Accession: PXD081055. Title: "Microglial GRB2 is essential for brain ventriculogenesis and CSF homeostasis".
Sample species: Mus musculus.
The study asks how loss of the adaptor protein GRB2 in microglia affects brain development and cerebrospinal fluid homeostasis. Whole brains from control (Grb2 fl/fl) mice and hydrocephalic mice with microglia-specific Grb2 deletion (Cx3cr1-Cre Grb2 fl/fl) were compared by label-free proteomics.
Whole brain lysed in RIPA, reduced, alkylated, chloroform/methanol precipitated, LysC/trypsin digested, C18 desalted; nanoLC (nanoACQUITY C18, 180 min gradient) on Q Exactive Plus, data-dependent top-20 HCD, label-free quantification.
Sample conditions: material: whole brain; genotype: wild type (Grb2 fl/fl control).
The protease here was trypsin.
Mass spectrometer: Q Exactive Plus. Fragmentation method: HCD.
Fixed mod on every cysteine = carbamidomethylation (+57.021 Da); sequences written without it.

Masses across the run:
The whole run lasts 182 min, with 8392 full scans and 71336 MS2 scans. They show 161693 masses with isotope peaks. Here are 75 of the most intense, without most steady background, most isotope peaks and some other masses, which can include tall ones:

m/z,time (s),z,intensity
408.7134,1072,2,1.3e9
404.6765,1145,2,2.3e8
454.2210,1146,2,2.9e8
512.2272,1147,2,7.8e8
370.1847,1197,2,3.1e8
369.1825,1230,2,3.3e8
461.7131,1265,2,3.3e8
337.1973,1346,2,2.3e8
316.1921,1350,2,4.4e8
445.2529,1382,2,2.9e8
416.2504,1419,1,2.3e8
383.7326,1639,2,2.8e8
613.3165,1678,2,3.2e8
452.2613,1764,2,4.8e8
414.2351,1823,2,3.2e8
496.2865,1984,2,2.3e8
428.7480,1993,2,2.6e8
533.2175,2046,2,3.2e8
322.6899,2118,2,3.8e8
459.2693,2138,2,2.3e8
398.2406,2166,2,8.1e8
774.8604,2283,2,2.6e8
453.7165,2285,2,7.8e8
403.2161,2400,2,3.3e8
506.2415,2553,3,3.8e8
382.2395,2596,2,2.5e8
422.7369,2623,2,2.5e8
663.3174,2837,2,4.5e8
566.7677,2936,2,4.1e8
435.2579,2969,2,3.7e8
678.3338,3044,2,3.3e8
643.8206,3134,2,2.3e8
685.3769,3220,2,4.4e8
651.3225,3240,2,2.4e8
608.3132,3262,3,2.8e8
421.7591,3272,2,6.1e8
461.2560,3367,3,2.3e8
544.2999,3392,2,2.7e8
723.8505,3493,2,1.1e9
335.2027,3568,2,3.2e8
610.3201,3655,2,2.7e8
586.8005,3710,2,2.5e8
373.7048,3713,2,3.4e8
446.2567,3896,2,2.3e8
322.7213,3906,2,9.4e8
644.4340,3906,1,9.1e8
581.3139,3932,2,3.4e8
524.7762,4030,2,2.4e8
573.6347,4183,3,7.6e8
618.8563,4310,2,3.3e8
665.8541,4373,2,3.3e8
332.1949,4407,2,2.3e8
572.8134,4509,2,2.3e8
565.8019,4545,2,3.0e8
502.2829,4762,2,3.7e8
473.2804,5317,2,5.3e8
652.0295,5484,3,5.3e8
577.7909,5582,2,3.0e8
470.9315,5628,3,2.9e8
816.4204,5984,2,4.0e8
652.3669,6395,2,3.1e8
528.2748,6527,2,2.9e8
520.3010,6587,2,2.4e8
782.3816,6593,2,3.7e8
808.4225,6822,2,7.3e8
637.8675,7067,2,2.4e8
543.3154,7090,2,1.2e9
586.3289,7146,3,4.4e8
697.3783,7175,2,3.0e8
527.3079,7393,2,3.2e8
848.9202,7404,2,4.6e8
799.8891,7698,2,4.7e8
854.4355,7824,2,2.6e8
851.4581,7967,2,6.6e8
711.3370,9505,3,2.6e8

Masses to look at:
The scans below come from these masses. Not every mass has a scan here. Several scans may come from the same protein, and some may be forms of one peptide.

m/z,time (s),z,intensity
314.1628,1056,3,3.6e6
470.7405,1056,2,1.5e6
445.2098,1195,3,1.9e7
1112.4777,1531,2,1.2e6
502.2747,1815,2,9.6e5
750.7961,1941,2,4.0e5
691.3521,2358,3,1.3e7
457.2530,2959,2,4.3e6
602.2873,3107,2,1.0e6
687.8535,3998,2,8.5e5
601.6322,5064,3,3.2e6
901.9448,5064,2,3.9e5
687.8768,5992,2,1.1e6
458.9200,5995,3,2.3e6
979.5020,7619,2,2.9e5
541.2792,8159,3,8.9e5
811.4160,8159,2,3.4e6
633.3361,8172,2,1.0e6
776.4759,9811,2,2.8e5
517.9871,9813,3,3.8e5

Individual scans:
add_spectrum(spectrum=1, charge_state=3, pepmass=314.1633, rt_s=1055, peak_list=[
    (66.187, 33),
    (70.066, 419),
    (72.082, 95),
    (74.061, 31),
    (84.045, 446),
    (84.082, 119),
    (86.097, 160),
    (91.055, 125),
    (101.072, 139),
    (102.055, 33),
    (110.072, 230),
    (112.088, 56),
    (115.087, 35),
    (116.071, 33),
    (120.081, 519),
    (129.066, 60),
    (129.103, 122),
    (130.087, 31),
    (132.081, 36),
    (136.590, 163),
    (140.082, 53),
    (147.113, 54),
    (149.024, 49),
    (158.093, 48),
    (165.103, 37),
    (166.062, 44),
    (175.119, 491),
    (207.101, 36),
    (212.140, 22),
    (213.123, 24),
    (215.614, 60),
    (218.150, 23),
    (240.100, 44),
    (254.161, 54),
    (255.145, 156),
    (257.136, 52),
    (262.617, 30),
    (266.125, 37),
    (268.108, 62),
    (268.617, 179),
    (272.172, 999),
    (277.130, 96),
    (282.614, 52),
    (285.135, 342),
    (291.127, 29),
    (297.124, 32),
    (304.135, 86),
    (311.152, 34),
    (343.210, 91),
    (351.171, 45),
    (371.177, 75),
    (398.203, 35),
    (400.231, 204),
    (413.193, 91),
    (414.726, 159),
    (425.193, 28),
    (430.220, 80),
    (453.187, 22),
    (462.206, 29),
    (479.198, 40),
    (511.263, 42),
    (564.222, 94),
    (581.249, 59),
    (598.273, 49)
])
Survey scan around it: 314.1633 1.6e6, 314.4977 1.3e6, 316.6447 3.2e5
Top candidate: FHQQGAPR (confident, 99%)
From: Lamin-B1 (Lmnb1, P14733)
Peak labels: imm P = 70.07, imm Q-NH3 = 84.05, imm Q = 101.07, imm H = 110.07, imm R-NH3 = 112.09, imm F = 120.08, internal GA = 129.07, y2^2 = 136.59, y1-NH3 = 158.09, y1 = 175.12, b3^2 = 207.10, y2-H2O = 254.16, y2-NH3 = 255.15, b4-NH3^2 = 262.62, internal HQ = 266.13, y2 = 272.17, b2 = 285.14, b5-NH3^2 = 291.13, y3 = 343.21, y4 = 400.23, b3 = 413.19, y5-NH3 = 511.26, b5-NH3 = 581.25, b5 = 598.27

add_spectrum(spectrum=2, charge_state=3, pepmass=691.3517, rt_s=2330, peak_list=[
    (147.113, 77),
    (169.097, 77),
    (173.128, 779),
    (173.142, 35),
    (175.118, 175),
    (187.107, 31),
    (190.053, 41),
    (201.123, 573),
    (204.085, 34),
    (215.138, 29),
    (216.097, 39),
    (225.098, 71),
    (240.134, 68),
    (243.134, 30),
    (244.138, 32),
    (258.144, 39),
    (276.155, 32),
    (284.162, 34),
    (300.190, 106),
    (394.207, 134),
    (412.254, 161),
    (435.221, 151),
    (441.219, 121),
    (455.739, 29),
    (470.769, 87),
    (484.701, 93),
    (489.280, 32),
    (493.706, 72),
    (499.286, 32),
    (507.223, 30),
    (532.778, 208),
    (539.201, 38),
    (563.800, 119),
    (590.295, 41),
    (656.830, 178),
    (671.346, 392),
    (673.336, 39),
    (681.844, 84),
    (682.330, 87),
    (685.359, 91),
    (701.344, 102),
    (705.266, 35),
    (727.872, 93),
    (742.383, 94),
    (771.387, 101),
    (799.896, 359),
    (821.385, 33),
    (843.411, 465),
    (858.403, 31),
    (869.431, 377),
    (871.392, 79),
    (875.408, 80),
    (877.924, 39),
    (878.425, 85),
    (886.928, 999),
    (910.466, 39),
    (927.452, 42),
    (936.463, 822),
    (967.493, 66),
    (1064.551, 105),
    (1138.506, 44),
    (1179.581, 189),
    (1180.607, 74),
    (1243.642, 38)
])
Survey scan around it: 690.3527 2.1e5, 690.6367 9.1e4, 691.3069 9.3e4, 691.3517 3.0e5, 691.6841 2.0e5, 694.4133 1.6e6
Top candidate: TVVSSGSAAGEGEVRPSTPQR (confident, 99%)
From: XK-related protein 4 (Xkr4, Q5GH67)
Peak labels: internal VS-H2O = 169.10, a2 = 173.13, y1 = 175.12, internal VS = 187.11, b2 = 201.12, internal GSA = 216.10, b3 = 300.19, y8^2 = 470.77, y10^2 = 563.80, y12^2 = 656.83, y6 = 685.36, y14^2 = 727.87, y15^2 = 771.39, y16^2 = 799.90, y17^2 = 843.41, y18-H2O^2 = 877.92, y18^2 = 886.93, y19-H2O^2 = 927.45, y19^2 = 936.46

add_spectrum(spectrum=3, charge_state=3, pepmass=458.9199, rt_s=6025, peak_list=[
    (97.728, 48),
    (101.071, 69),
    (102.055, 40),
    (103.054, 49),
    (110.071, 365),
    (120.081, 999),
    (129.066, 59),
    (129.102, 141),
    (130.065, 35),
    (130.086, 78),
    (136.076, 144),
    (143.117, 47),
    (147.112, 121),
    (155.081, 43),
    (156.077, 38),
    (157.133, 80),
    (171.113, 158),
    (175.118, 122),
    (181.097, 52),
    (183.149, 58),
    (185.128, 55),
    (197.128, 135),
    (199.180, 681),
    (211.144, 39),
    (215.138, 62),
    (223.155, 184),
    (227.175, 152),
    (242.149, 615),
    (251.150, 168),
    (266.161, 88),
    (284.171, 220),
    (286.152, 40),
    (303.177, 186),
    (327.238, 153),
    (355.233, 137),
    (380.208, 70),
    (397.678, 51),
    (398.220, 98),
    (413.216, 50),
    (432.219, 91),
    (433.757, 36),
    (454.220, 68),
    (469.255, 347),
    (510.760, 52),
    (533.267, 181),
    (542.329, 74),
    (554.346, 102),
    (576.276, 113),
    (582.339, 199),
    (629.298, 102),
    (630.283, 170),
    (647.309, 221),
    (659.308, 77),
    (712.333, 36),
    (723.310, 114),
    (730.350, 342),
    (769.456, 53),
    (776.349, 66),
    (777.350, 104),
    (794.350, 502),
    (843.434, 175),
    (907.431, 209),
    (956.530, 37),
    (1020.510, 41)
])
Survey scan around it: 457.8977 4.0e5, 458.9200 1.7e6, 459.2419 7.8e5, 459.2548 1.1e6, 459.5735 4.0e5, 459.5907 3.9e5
Top candidate: ILGALIAM(+15.99)YEHK (confident, 99%)
From: Glucose-6-phosphate isomerase (Gpi, P06745)
Peak labels: imm E = 102.06, imm H = 110.07, y1-H2O = 129.10, y1-NH3 = 130.09, imm Y = 136.08, y1 = 147.11, a2 = 199.18, b2 = 227.18, internal LGA = 242.15, y2-H2O = 266.16, y2 = 284.17, a4 = 327.24, b4 = 355.23, y6^2 = 397.68, y3 = 413.22, y7^2 = 454.22, y8^2 = 510.76, y4 = 576.28, y5-CH4SO = 659.31, y5 = 723.31, y6-CH4SO = 730.35, y6 = 794.35, y7-CH4SO = 843.43, y7 = 907.43, y8 = 1020.51

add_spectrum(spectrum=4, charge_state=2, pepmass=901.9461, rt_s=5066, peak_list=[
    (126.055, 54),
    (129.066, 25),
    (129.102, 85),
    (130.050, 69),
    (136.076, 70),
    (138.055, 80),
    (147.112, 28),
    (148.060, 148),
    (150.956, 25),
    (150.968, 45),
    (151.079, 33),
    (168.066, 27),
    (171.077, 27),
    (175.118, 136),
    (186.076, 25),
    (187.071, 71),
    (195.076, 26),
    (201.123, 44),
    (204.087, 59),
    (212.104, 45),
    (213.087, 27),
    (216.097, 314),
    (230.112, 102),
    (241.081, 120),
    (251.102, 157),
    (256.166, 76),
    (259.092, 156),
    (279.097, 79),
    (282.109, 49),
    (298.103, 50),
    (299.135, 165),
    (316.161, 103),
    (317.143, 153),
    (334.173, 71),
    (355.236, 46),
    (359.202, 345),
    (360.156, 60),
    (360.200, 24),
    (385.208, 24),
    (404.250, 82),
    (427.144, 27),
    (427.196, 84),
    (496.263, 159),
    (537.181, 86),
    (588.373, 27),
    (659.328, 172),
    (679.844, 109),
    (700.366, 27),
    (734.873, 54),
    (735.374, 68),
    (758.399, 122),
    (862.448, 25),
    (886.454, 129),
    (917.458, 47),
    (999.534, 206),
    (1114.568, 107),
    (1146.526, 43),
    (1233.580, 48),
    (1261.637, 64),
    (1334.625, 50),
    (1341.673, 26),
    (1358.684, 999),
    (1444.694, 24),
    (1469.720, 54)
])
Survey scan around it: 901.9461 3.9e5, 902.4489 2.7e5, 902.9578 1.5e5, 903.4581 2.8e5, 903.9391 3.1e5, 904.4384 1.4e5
Top candidate: TNTQPFDLQVYHPSR (confident, 99%)
From: Prolow-density lipoprotein receptor-related protein 1 (Lrp1, Q91ZX7)
Peak labels: imm Y = 136.08, y1 = 175.12, internal TQ-H2O = 212.10, b2 = 216.10, internal TQ = 230.11, b3-H2O = 299.14, b3 = 317.14, y3 = 359.20, internal PFD = 360.16, b4-H2O = 427.20, y4 = 496.26, y5 = 659.33, y11^2 = 679.84, internal PFDLQV = 700.37, y12-H2O^2 = 734.87, y12-NH3^2 = 735.37, y6 = 758.40, y7 = 886.45, y8 = 999.53, y9 = 1114.57, y10 = 1261.64, y11-NH3 = 1341.67, y11 = 1358.68, b12 = 1444.69, y12-NH3 = 1469.72

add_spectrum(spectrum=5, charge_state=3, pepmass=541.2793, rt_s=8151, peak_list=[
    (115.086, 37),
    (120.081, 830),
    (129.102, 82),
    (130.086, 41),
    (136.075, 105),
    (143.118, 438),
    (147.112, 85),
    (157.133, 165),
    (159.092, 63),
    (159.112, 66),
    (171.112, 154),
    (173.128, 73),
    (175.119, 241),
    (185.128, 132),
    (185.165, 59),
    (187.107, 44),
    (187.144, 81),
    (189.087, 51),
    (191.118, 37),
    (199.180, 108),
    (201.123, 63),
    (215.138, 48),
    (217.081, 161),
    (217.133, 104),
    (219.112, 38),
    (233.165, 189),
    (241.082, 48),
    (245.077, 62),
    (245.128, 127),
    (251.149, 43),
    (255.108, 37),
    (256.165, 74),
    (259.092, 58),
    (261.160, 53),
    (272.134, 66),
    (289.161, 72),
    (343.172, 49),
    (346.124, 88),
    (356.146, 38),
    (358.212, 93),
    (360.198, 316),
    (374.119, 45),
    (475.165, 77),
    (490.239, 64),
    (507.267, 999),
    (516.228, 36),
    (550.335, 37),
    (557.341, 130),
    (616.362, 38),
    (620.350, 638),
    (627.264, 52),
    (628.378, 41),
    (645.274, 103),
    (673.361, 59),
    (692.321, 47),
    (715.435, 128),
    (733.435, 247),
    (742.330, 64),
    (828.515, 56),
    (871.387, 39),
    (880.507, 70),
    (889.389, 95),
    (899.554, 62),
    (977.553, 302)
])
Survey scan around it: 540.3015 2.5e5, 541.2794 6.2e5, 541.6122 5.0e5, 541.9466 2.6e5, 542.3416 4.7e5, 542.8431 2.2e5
Top candidate: AVTDEEPFLIFANR (confident, 99%)
From: Prolow-density lipoprotein receptor-related protein 1 (Lrp1, Q91ZX7)
Peak labels: imm F = 120.08, a2 = 143.12, b2 = 171.11, internal VT-CO = 173.13, y1 = 175.12, internal TD-CO = 189.09, internal FA-CO = 191.12, internal VT = 201.12, internal TD = 217.08, internal PF-CO = 217.13, internal FA = 219.11, internal FL-CO = 233.17, internal EE-H2O = 241.08, internal DE = 245.08, internal PF = 245.13, internal EE = 259.09, internal FL = 261.16, y2-NH3 = 272.13, y2 = 289.16, y3-NH3 = 343.17, internal TDE = 346.12, internal EEP = 356.15, internal PFL = 358.21, y3 = 360.20, internal DEE = 374.12, internal TDEE = 475.17, y4-NH3 = 490.24, y4 = 507.27, b5 = 516.23, y5 = 620.35, b6-H2O = 627.26, b6 = 645.27, y6 = 733.44, b7 = 742.33, b8-H2O = 871.39, y7 = 880.51, b8 = 889.39, y8 = 977.55

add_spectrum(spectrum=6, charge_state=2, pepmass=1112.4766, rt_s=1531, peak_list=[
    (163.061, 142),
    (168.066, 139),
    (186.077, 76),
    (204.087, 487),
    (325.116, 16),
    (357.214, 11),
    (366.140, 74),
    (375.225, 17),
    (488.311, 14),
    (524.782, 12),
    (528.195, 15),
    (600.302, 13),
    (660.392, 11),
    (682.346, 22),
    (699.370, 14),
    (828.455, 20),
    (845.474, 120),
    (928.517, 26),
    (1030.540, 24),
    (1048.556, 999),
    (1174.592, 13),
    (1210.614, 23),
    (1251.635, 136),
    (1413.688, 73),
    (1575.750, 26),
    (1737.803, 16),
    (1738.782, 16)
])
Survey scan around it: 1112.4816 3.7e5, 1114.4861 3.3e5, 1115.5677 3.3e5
Top candidate: none found

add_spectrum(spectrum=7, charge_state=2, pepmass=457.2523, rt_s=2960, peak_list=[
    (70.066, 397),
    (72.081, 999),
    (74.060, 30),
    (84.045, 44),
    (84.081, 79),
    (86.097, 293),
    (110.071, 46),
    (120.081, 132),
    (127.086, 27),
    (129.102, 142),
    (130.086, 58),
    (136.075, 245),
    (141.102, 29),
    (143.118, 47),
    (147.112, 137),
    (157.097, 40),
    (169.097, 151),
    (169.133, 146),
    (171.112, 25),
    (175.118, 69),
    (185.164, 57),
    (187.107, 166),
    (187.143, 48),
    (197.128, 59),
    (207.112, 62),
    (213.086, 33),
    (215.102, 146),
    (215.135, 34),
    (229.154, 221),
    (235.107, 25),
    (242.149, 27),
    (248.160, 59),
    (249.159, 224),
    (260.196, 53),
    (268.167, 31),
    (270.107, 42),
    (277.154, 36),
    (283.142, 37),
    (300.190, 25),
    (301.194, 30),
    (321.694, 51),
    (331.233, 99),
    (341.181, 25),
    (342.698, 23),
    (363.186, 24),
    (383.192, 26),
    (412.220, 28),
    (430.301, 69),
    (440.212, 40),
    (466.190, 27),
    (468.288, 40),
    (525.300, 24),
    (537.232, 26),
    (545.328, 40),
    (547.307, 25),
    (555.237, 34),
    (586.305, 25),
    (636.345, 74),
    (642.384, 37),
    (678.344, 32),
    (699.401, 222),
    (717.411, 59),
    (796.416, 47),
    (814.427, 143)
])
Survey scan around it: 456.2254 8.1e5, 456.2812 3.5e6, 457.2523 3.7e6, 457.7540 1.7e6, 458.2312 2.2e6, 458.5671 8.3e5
Top candidate: VDGPDVALK (confident, 99%)
From: Protein transport protein Sec31A (Sec31a, Q3UPL0)
Peak labels: imm P = 70.07, imm V = 72.08, imm K-NH3 = 84.08, imm L/I = 86.10, y1-H2O = 129.10, y1-NH3 = 130.09, internal VA-CO = 143.12, y1 = 147.11, internal VA = 171.11, a2 = 187.11, internal PD = 213.09, b2 = 215.10, y2 = 260.20, internal DGP = 270.11, y6^2 = 321.69, y3 = 331.23, internal PDVA = 383.19, y4 = 430.30, b5-H2O = 466.19, y5 = 545.33, y6 = 642.38, y7 = 699.40, y8-H2O = 796.42, y8 = 814.43

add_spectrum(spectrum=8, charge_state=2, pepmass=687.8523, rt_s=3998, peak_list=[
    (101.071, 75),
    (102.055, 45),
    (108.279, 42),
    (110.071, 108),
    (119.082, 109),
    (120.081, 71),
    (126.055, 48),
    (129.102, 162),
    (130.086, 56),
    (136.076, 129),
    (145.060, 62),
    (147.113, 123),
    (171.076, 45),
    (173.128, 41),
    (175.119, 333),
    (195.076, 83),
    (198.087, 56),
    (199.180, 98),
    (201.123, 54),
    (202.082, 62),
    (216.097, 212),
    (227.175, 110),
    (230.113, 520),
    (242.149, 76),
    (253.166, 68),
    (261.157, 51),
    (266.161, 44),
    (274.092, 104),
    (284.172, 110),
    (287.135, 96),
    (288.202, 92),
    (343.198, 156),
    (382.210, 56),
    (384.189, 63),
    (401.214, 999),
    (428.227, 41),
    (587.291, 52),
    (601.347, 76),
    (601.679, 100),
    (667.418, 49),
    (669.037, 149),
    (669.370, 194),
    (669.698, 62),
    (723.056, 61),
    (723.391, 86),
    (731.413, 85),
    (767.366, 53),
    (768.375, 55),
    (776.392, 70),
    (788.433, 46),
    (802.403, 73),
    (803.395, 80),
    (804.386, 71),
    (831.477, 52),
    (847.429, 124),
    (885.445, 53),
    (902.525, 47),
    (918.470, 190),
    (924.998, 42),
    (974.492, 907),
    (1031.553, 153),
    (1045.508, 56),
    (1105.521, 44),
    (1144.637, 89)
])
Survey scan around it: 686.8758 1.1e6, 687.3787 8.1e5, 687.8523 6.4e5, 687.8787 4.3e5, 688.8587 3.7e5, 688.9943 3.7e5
Top candidate: LRELFEADPER (fairly confident, 90%)
From: Glucose-6-phosphate isomerase (Gpi, P06745)
Peak labels: imm E = 102.06, imm F = 120.08, y1 = 175.12, b2-NH3 = 253.17, y2-NH3 = 287.14, b3-NH3 = 382.21, y3-NH3 = 384.19, y3 = 401.21, b6 = 788.43, b8 = 974.49, y9 = 1105.52

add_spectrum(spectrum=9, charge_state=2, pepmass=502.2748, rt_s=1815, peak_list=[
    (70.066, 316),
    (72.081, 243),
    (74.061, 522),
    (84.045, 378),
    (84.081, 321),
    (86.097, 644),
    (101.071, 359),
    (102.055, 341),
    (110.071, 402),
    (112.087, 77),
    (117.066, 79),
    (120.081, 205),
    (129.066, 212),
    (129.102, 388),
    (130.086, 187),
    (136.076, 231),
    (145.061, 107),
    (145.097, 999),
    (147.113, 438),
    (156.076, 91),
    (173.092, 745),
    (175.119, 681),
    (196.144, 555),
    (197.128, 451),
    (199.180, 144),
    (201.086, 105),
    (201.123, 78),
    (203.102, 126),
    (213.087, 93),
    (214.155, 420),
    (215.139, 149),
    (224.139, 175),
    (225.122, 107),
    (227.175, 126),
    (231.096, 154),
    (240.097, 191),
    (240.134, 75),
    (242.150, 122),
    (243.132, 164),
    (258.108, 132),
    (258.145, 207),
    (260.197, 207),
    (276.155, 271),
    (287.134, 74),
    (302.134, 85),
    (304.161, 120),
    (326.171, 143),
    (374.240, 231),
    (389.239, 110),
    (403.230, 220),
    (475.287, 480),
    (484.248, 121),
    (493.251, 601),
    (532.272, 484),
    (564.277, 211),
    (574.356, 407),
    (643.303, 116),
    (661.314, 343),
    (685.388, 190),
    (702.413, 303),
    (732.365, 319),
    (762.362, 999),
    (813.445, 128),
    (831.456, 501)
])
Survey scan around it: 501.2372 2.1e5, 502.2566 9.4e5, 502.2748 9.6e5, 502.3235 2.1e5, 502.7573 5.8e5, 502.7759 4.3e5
Top candidate: TAEQVTGGIK (confident, 99%)
From: Platelet-activating factor acetylhydrolase IB subunit alpha1 (Pafah1b3, Q61205)
Peak labels: imm V = 72.08, a1 = 74.06, imm E-H2O = 84.05, imm K-NH3 = 84.08, imm L/I = 86.10, imm Q = 101.07, imm E = 102.06, y1-H2O = 129.10, y1-NH3 = 130.09, a2 = 145.10, y1 = 147.11, b2 = 173.09, internal VTG-H2O = 240.13, internal VTG = 258.15, y2 = 260.20, b3 = 302.13, y4 = 374.24, y5 = 475.29, y6 = 574.36, y7-NH3 = 685.39, y7 = 702.41, y8-H2O = 813.45, y8 = 831.46

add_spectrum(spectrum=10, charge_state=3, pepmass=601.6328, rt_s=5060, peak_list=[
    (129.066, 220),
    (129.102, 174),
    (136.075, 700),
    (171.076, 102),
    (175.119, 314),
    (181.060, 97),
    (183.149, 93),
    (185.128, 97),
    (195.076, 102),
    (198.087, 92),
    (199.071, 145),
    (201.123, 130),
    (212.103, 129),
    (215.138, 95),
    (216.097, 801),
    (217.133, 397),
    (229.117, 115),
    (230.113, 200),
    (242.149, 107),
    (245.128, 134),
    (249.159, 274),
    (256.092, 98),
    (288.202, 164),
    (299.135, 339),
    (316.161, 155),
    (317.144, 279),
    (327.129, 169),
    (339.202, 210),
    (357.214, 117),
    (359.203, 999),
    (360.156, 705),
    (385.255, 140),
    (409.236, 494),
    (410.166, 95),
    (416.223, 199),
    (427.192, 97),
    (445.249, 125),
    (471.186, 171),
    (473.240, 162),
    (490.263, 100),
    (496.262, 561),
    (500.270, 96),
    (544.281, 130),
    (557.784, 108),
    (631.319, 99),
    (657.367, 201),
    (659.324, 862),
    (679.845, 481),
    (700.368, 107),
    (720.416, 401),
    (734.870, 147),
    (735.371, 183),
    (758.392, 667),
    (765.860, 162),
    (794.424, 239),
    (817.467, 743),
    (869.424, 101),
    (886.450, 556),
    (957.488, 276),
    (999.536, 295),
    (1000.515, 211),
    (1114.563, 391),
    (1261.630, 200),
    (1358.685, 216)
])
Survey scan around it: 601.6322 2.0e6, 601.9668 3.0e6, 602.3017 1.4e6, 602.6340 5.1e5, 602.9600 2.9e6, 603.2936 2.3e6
Same neutral mass as scan 4, in a different charge state and at about the same time. Recurring here: that scan's y5, y6, y7, y8, y9, y10, y11 and y11^2.
Top candidate: TNTQPFDLQVYHPSR (confident, 99%)
From: Prolow-density lipoprotein receptor-related protein 1 (Lrp1, Q91ZX7)
Peak labels: imm Y = 136.08, y1 = 175.12, b2-H2O = 198.09, b2-NH3 = 199.07, internal DL-CO = 201.12, internal TQ-H2O = 212.10, b2 = 216.10, internal PF-CO = 217.13, internal DL = 229.12, internal TQ = 230.11, internal LQ = 242.15, internal PF = 245.13, b3-H2O = 299.14, b3 = 317.14, y3 = 359.20, internal PFD = 360.16, b4-H2O = 427.19, internal PFDL = 473.24, y4 = 496.26, y8^2 = 500.27, y9^2 = 557.78, y10^2 = 631.32, y5 = 659.32, y11^2 = 679.85, internal PFDLQV = 700.37, y12-H2O^2 = 734.87, y12-H2O^2 isotope = 735.37, y6 = 758.39, y7-NH3 = 869.42, y7 = 886.45, y8 = 999.54, y9 = 1114.56, y10 = 1261.63, y11 = 1358.69

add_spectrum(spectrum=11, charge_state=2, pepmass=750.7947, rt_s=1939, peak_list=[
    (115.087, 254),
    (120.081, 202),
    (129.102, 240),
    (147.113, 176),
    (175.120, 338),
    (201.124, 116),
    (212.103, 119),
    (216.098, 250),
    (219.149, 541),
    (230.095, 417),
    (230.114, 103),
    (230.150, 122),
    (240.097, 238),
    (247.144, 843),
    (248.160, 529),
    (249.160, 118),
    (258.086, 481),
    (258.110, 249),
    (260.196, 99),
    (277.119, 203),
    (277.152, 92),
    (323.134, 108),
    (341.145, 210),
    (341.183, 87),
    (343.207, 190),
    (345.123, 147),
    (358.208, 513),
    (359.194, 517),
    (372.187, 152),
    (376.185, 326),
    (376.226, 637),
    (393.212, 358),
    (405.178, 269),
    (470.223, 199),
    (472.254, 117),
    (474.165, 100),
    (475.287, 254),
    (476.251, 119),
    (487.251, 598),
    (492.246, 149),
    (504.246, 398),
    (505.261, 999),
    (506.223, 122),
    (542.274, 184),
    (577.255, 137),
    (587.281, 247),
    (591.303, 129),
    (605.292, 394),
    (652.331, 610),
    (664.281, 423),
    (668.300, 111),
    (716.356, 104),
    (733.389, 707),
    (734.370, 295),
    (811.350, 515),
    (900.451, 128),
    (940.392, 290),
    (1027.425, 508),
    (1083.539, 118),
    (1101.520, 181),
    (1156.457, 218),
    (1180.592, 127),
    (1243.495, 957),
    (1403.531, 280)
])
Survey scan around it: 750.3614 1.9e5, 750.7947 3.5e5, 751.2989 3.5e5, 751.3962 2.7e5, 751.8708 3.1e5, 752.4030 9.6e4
Top candidate: PCSESEFSCANGR (confident, 99%)
From: Prolow-density lipoprotein receptor-related protein 1 (Lrp1, Q91ZX7)
Peak labels: imm F = 120.08, y1 = 175.12, a2 = 230.10, b2 = 258.09, b3 = 345.12, b4 = 474.17, y5 = 577.26, y6 = 664.28, y7 = 811.35, y8 = 940.39, y9 = 1027.43, y10 = 1156.46, y11 = 1243.50, y12 = 1403.53

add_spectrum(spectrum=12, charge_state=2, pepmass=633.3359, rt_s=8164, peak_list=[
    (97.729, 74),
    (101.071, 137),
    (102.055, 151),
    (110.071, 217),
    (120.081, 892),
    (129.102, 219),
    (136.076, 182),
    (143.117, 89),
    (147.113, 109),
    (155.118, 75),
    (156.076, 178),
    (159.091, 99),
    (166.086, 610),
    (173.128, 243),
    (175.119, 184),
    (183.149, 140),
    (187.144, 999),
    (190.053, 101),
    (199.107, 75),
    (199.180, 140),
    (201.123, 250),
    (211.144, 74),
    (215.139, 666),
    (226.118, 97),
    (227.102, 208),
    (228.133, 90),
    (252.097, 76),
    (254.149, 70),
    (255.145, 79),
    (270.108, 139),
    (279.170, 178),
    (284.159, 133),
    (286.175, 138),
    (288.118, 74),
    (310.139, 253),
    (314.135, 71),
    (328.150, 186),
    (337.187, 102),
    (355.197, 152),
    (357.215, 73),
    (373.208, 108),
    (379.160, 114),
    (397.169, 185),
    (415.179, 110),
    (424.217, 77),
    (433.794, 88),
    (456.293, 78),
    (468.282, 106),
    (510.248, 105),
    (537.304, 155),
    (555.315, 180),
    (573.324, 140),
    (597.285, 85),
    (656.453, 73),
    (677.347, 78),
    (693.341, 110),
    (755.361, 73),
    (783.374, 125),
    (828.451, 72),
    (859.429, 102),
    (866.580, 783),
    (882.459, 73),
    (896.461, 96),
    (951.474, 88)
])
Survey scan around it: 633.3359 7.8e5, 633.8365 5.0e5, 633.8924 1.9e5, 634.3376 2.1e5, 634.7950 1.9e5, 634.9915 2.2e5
Top candidate: TLASLSPETSLF (confident, 99%)
From: Glucose-6-phosphate isomerase (Gpi, P06745)
Peak labels: imm E = 102.06, imm F = 120.08, y1 = 166.09, a2 = 187.14, b2 = 215.14, y2 = 279.17, b3 = 286.18, internal PET-H2O = 310.14, internal SPE = 314.14, internal PET = 328.15, b4-H2O = 355.20, b4 = 373.21, internal SPET = 415.18, b5-H2O = 468.28, b6-H2O = 555.32, b6 = 573.32, y6 = 693.34, b9-H2O = 882.46

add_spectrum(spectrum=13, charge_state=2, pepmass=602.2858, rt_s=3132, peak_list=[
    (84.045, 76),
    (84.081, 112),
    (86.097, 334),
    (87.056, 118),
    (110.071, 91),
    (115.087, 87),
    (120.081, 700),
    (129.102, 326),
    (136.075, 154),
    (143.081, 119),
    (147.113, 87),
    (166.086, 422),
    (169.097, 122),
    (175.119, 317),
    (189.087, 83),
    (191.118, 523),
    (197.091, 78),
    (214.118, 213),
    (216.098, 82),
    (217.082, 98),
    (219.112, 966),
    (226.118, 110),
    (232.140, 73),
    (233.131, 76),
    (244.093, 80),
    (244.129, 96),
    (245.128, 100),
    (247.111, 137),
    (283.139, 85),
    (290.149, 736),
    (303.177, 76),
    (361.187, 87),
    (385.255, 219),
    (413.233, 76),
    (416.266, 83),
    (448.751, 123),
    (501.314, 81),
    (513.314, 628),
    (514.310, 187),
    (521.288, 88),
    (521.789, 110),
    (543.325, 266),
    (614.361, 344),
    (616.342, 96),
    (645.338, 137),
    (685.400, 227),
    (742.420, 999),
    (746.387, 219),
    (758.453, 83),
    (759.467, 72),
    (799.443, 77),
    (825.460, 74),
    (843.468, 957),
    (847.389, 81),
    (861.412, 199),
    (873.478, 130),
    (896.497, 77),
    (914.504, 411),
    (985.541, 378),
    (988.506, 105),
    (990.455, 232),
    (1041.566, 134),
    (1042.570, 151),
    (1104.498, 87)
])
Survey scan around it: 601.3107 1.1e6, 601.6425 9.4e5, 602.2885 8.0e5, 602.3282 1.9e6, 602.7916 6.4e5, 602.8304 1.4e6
Top candidate: VNEDTMEPLR (fairly confident, 90%)
From: Long-chain fatty acid transport protein 1 (Slc27a1, Q60714)
Peak labels: imm E-H2O = 84.05, imm L/I = 86.10, imm N = 87.06, y1 = 175.12, b2-NH3 = 197.09, b2 = 214.12, y3 = 385.26, y5 = 645.34, y6 = 746.39, y7 = 861.41, y8 = 990.46, y9 = 1104.50
Looks chimeric with: FAAATGATPIAGR/2 at m/z 602.33, with b2 = 219.11, y2 = 232.14, b3 = 290.15, y3 = 303.18, b4 = 361.19, y5 = 513.31, y6 = 614.36, y7 = 685.40, y8 = 742.42, y9 = 843.47, y10 = 914.50, y11 = 985.54

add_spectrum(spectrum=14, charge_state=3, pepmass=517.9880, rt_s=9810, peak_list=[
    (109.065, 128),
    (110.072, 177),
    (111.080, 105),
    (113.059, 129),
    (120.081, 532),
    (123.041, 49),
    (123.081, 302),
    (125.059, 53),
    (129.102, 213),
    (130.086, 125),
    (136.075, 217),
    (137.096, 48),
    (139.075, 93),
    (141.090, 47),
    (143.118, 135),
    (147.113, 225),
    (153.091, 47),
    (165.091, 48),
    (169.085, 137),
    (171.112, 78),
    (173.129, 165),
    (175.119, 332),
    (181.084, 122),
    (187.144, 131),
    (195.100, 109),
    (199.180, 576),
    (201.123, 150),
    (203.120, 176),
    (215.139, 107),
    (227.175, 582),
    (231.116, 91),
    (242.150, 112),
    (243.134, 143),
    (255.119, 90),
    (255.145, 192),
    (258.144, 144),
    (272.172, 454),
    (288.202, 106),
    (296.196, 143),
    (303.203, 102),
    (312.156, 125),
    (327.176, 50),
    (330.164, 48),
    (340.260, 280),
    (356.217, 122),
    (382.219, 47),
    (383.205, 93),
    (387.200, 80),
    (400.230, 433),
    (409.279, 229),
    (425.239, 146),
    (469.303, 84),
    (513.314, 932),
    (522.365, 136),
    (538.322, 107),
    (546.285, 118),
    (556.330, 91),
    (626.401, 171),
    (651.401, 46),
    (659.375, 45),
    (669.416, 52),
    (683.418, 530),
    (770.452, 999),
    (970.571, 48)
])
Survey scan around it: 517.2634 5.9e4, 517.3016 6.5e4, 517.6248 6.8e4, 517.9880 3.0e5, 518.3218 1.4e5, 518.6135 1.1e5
Top candidate: LLLLESISGLLQPR (confident, 99%)
From: Proline-, glutamic acid- and leucine-rich protein 1 (Pelp1, Q9DBD5)
Peak labels: internal GL-CO = 143.12, internal GL = 171.11, internal SI-CO = 173.13, y1 = 175.12, a2 = 199.18, internal SI = 201.12, internal LE-CO = 215.14, b2 = 227.18, internal LQ = 242.15, internal LE = 243.13, y2-NH3 = 255.15, internal ISG = 258.14, y2 = 272.17, internal LES-H2O = 312.16, internal LES = 330.16, b3 = 340.26, internal LLE = 356.22, y3-H2O = 382.22, y3-NH3 = 383.21, y3 = 400.23, internal LLLE = 469.30, y4 = 513.31, y5 = 626.40, b6-H2O = 651.40, b6 = 669.42, y6 = 683.42, y7 = 770.45, y9 = 970.57

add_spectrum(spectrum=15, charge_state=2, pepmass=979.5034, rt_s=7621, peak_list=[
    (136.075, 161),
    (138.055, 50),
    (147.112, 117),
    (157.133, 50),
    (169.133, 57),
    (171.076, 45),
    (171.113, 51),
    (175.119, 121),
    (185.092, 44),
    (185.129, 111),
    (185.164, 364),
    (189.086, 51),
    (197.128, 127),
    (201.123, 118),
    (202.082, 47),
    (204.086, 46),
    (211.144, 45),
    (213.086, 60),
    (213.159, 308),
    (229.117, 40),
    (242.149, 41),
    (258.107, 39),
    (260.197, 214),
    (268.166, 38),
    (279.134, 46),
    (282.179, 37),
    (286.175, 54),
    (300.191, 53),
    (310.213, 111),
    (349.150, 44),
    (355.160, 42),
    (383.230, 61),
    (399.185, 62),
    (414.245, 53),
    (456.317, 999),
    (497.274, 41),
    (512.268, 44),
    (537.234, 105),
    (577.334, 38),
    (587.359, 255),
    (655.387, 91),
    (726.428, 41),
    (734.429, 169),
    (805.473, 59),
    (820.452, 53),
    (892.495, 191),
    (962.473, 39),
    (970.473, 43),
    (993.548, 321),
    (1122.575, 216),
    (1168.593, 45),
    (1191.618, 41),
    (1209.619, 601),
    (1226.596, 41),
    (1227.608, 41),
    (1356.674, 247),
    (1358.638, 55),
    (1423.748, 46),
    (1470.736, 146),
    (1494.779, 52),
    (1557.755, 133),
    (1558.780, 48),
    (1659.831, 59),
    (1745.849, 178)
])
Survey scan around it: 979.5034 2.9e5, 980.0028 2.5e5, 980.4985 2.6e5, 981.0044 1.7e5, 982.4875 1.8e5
Top candidate: IVSTSNFSETSAFMPVLK (confident, 99%)
From: Protein transport protein Sec31A (Sec31a, Q3UPL0)
Peak labels: y1 = 147.11, internal PV-CO = 169.13, internal ST-H2O = 171.08, a2 = 185.16, internal ST = 189.09, internal PV = 197.13, internal SN = 202.08, b2 = 213.16, y2 = 260.20, b3-H2O = 282.18, b3 = 300.19, internal PVL = 310.21, internal SNF = 349.15, b4-H2O = 383.23, y4 = 456.32, y9^2 = 497.27, y5 = 587.36, y6 = 734.43, y7 = 805.47, y8 = 892.50, y9 = 993.55, y10 = 1122.58, y11-H2O = 1191.62, y11 = 1209.62, y12 = 1356.67, y13 = 1470.74, y14 = 1557.76, y16 = 1745.85

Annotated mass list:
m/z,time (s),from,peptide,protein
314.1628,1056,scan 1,FHQQGAPR,Lmnb1
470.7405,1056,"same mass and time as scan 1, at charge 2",FHQQGAPR,Lmnb1
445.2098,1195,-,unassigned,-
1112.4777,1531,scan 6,unassigned,-
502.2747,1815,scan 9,TAEQVTGGIK,Pafah1b3
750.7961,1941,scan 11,PCSESEFSCANGR,Lrp1
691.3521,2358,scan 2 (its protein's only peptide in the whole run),TVVSSGSAAGEGEVRPSTPQR,Xkr4 (rests on one peptide)
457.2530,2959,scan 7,VDGPDVALK,Sec31a
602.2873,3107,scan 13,VNEDTMEPLR,Slc27a1
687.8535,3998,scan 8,LRELFEADPER,Gpi
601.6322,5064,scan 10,TNTQPFDLQVYHPSR,Lrp1
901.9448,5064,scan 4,TNTQPFDLQVYHPSR,Lrp1
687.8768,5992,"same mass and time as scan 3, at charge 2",ILGALIAM(+15.99)YEHK,Gpi
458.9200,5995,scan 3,ILGALIAM(+15.99)YEHK,Gpi
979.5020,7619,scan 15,IVSTSNFSETSAFMPVLK,Sec31a
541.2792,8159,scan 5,AVTDEEPFLIFANR,Lrp1
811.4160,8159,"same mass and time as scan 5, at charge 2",AVTDEEPFLIFANR,Lrp1
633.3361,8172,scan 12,TLASLSPETSLF,Gpi
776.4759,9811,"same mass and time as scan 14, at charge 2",LLLLESISGLLQPR,Pelp1
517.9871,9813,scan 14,LLLLESISGLLQPR,Pelp1

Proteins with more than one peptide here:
- Scans 3, 8 and 12: 3 peptides of Glucose-6-phosphate isomerase (Gpi, P06745). These scans cover residues 26-36, 195-206 and 486-497 of its 558 residues.
- Scans 4, 5, 10 and 11: 3 peptides of Prolow-density lipoprotein receptor-related protein 1 (Lrp1, Q91ZX7). These scans cover residues 1519-1533, 3024-3037 and 3575-3587 of its 4545 residues.
- Scans 7 and 15: 2 peptides of Protein transport protein Sec31A (Sec31a, Q3UPL0). These scans cover residues 510-518 and 1202-1219 of its 1230 residues.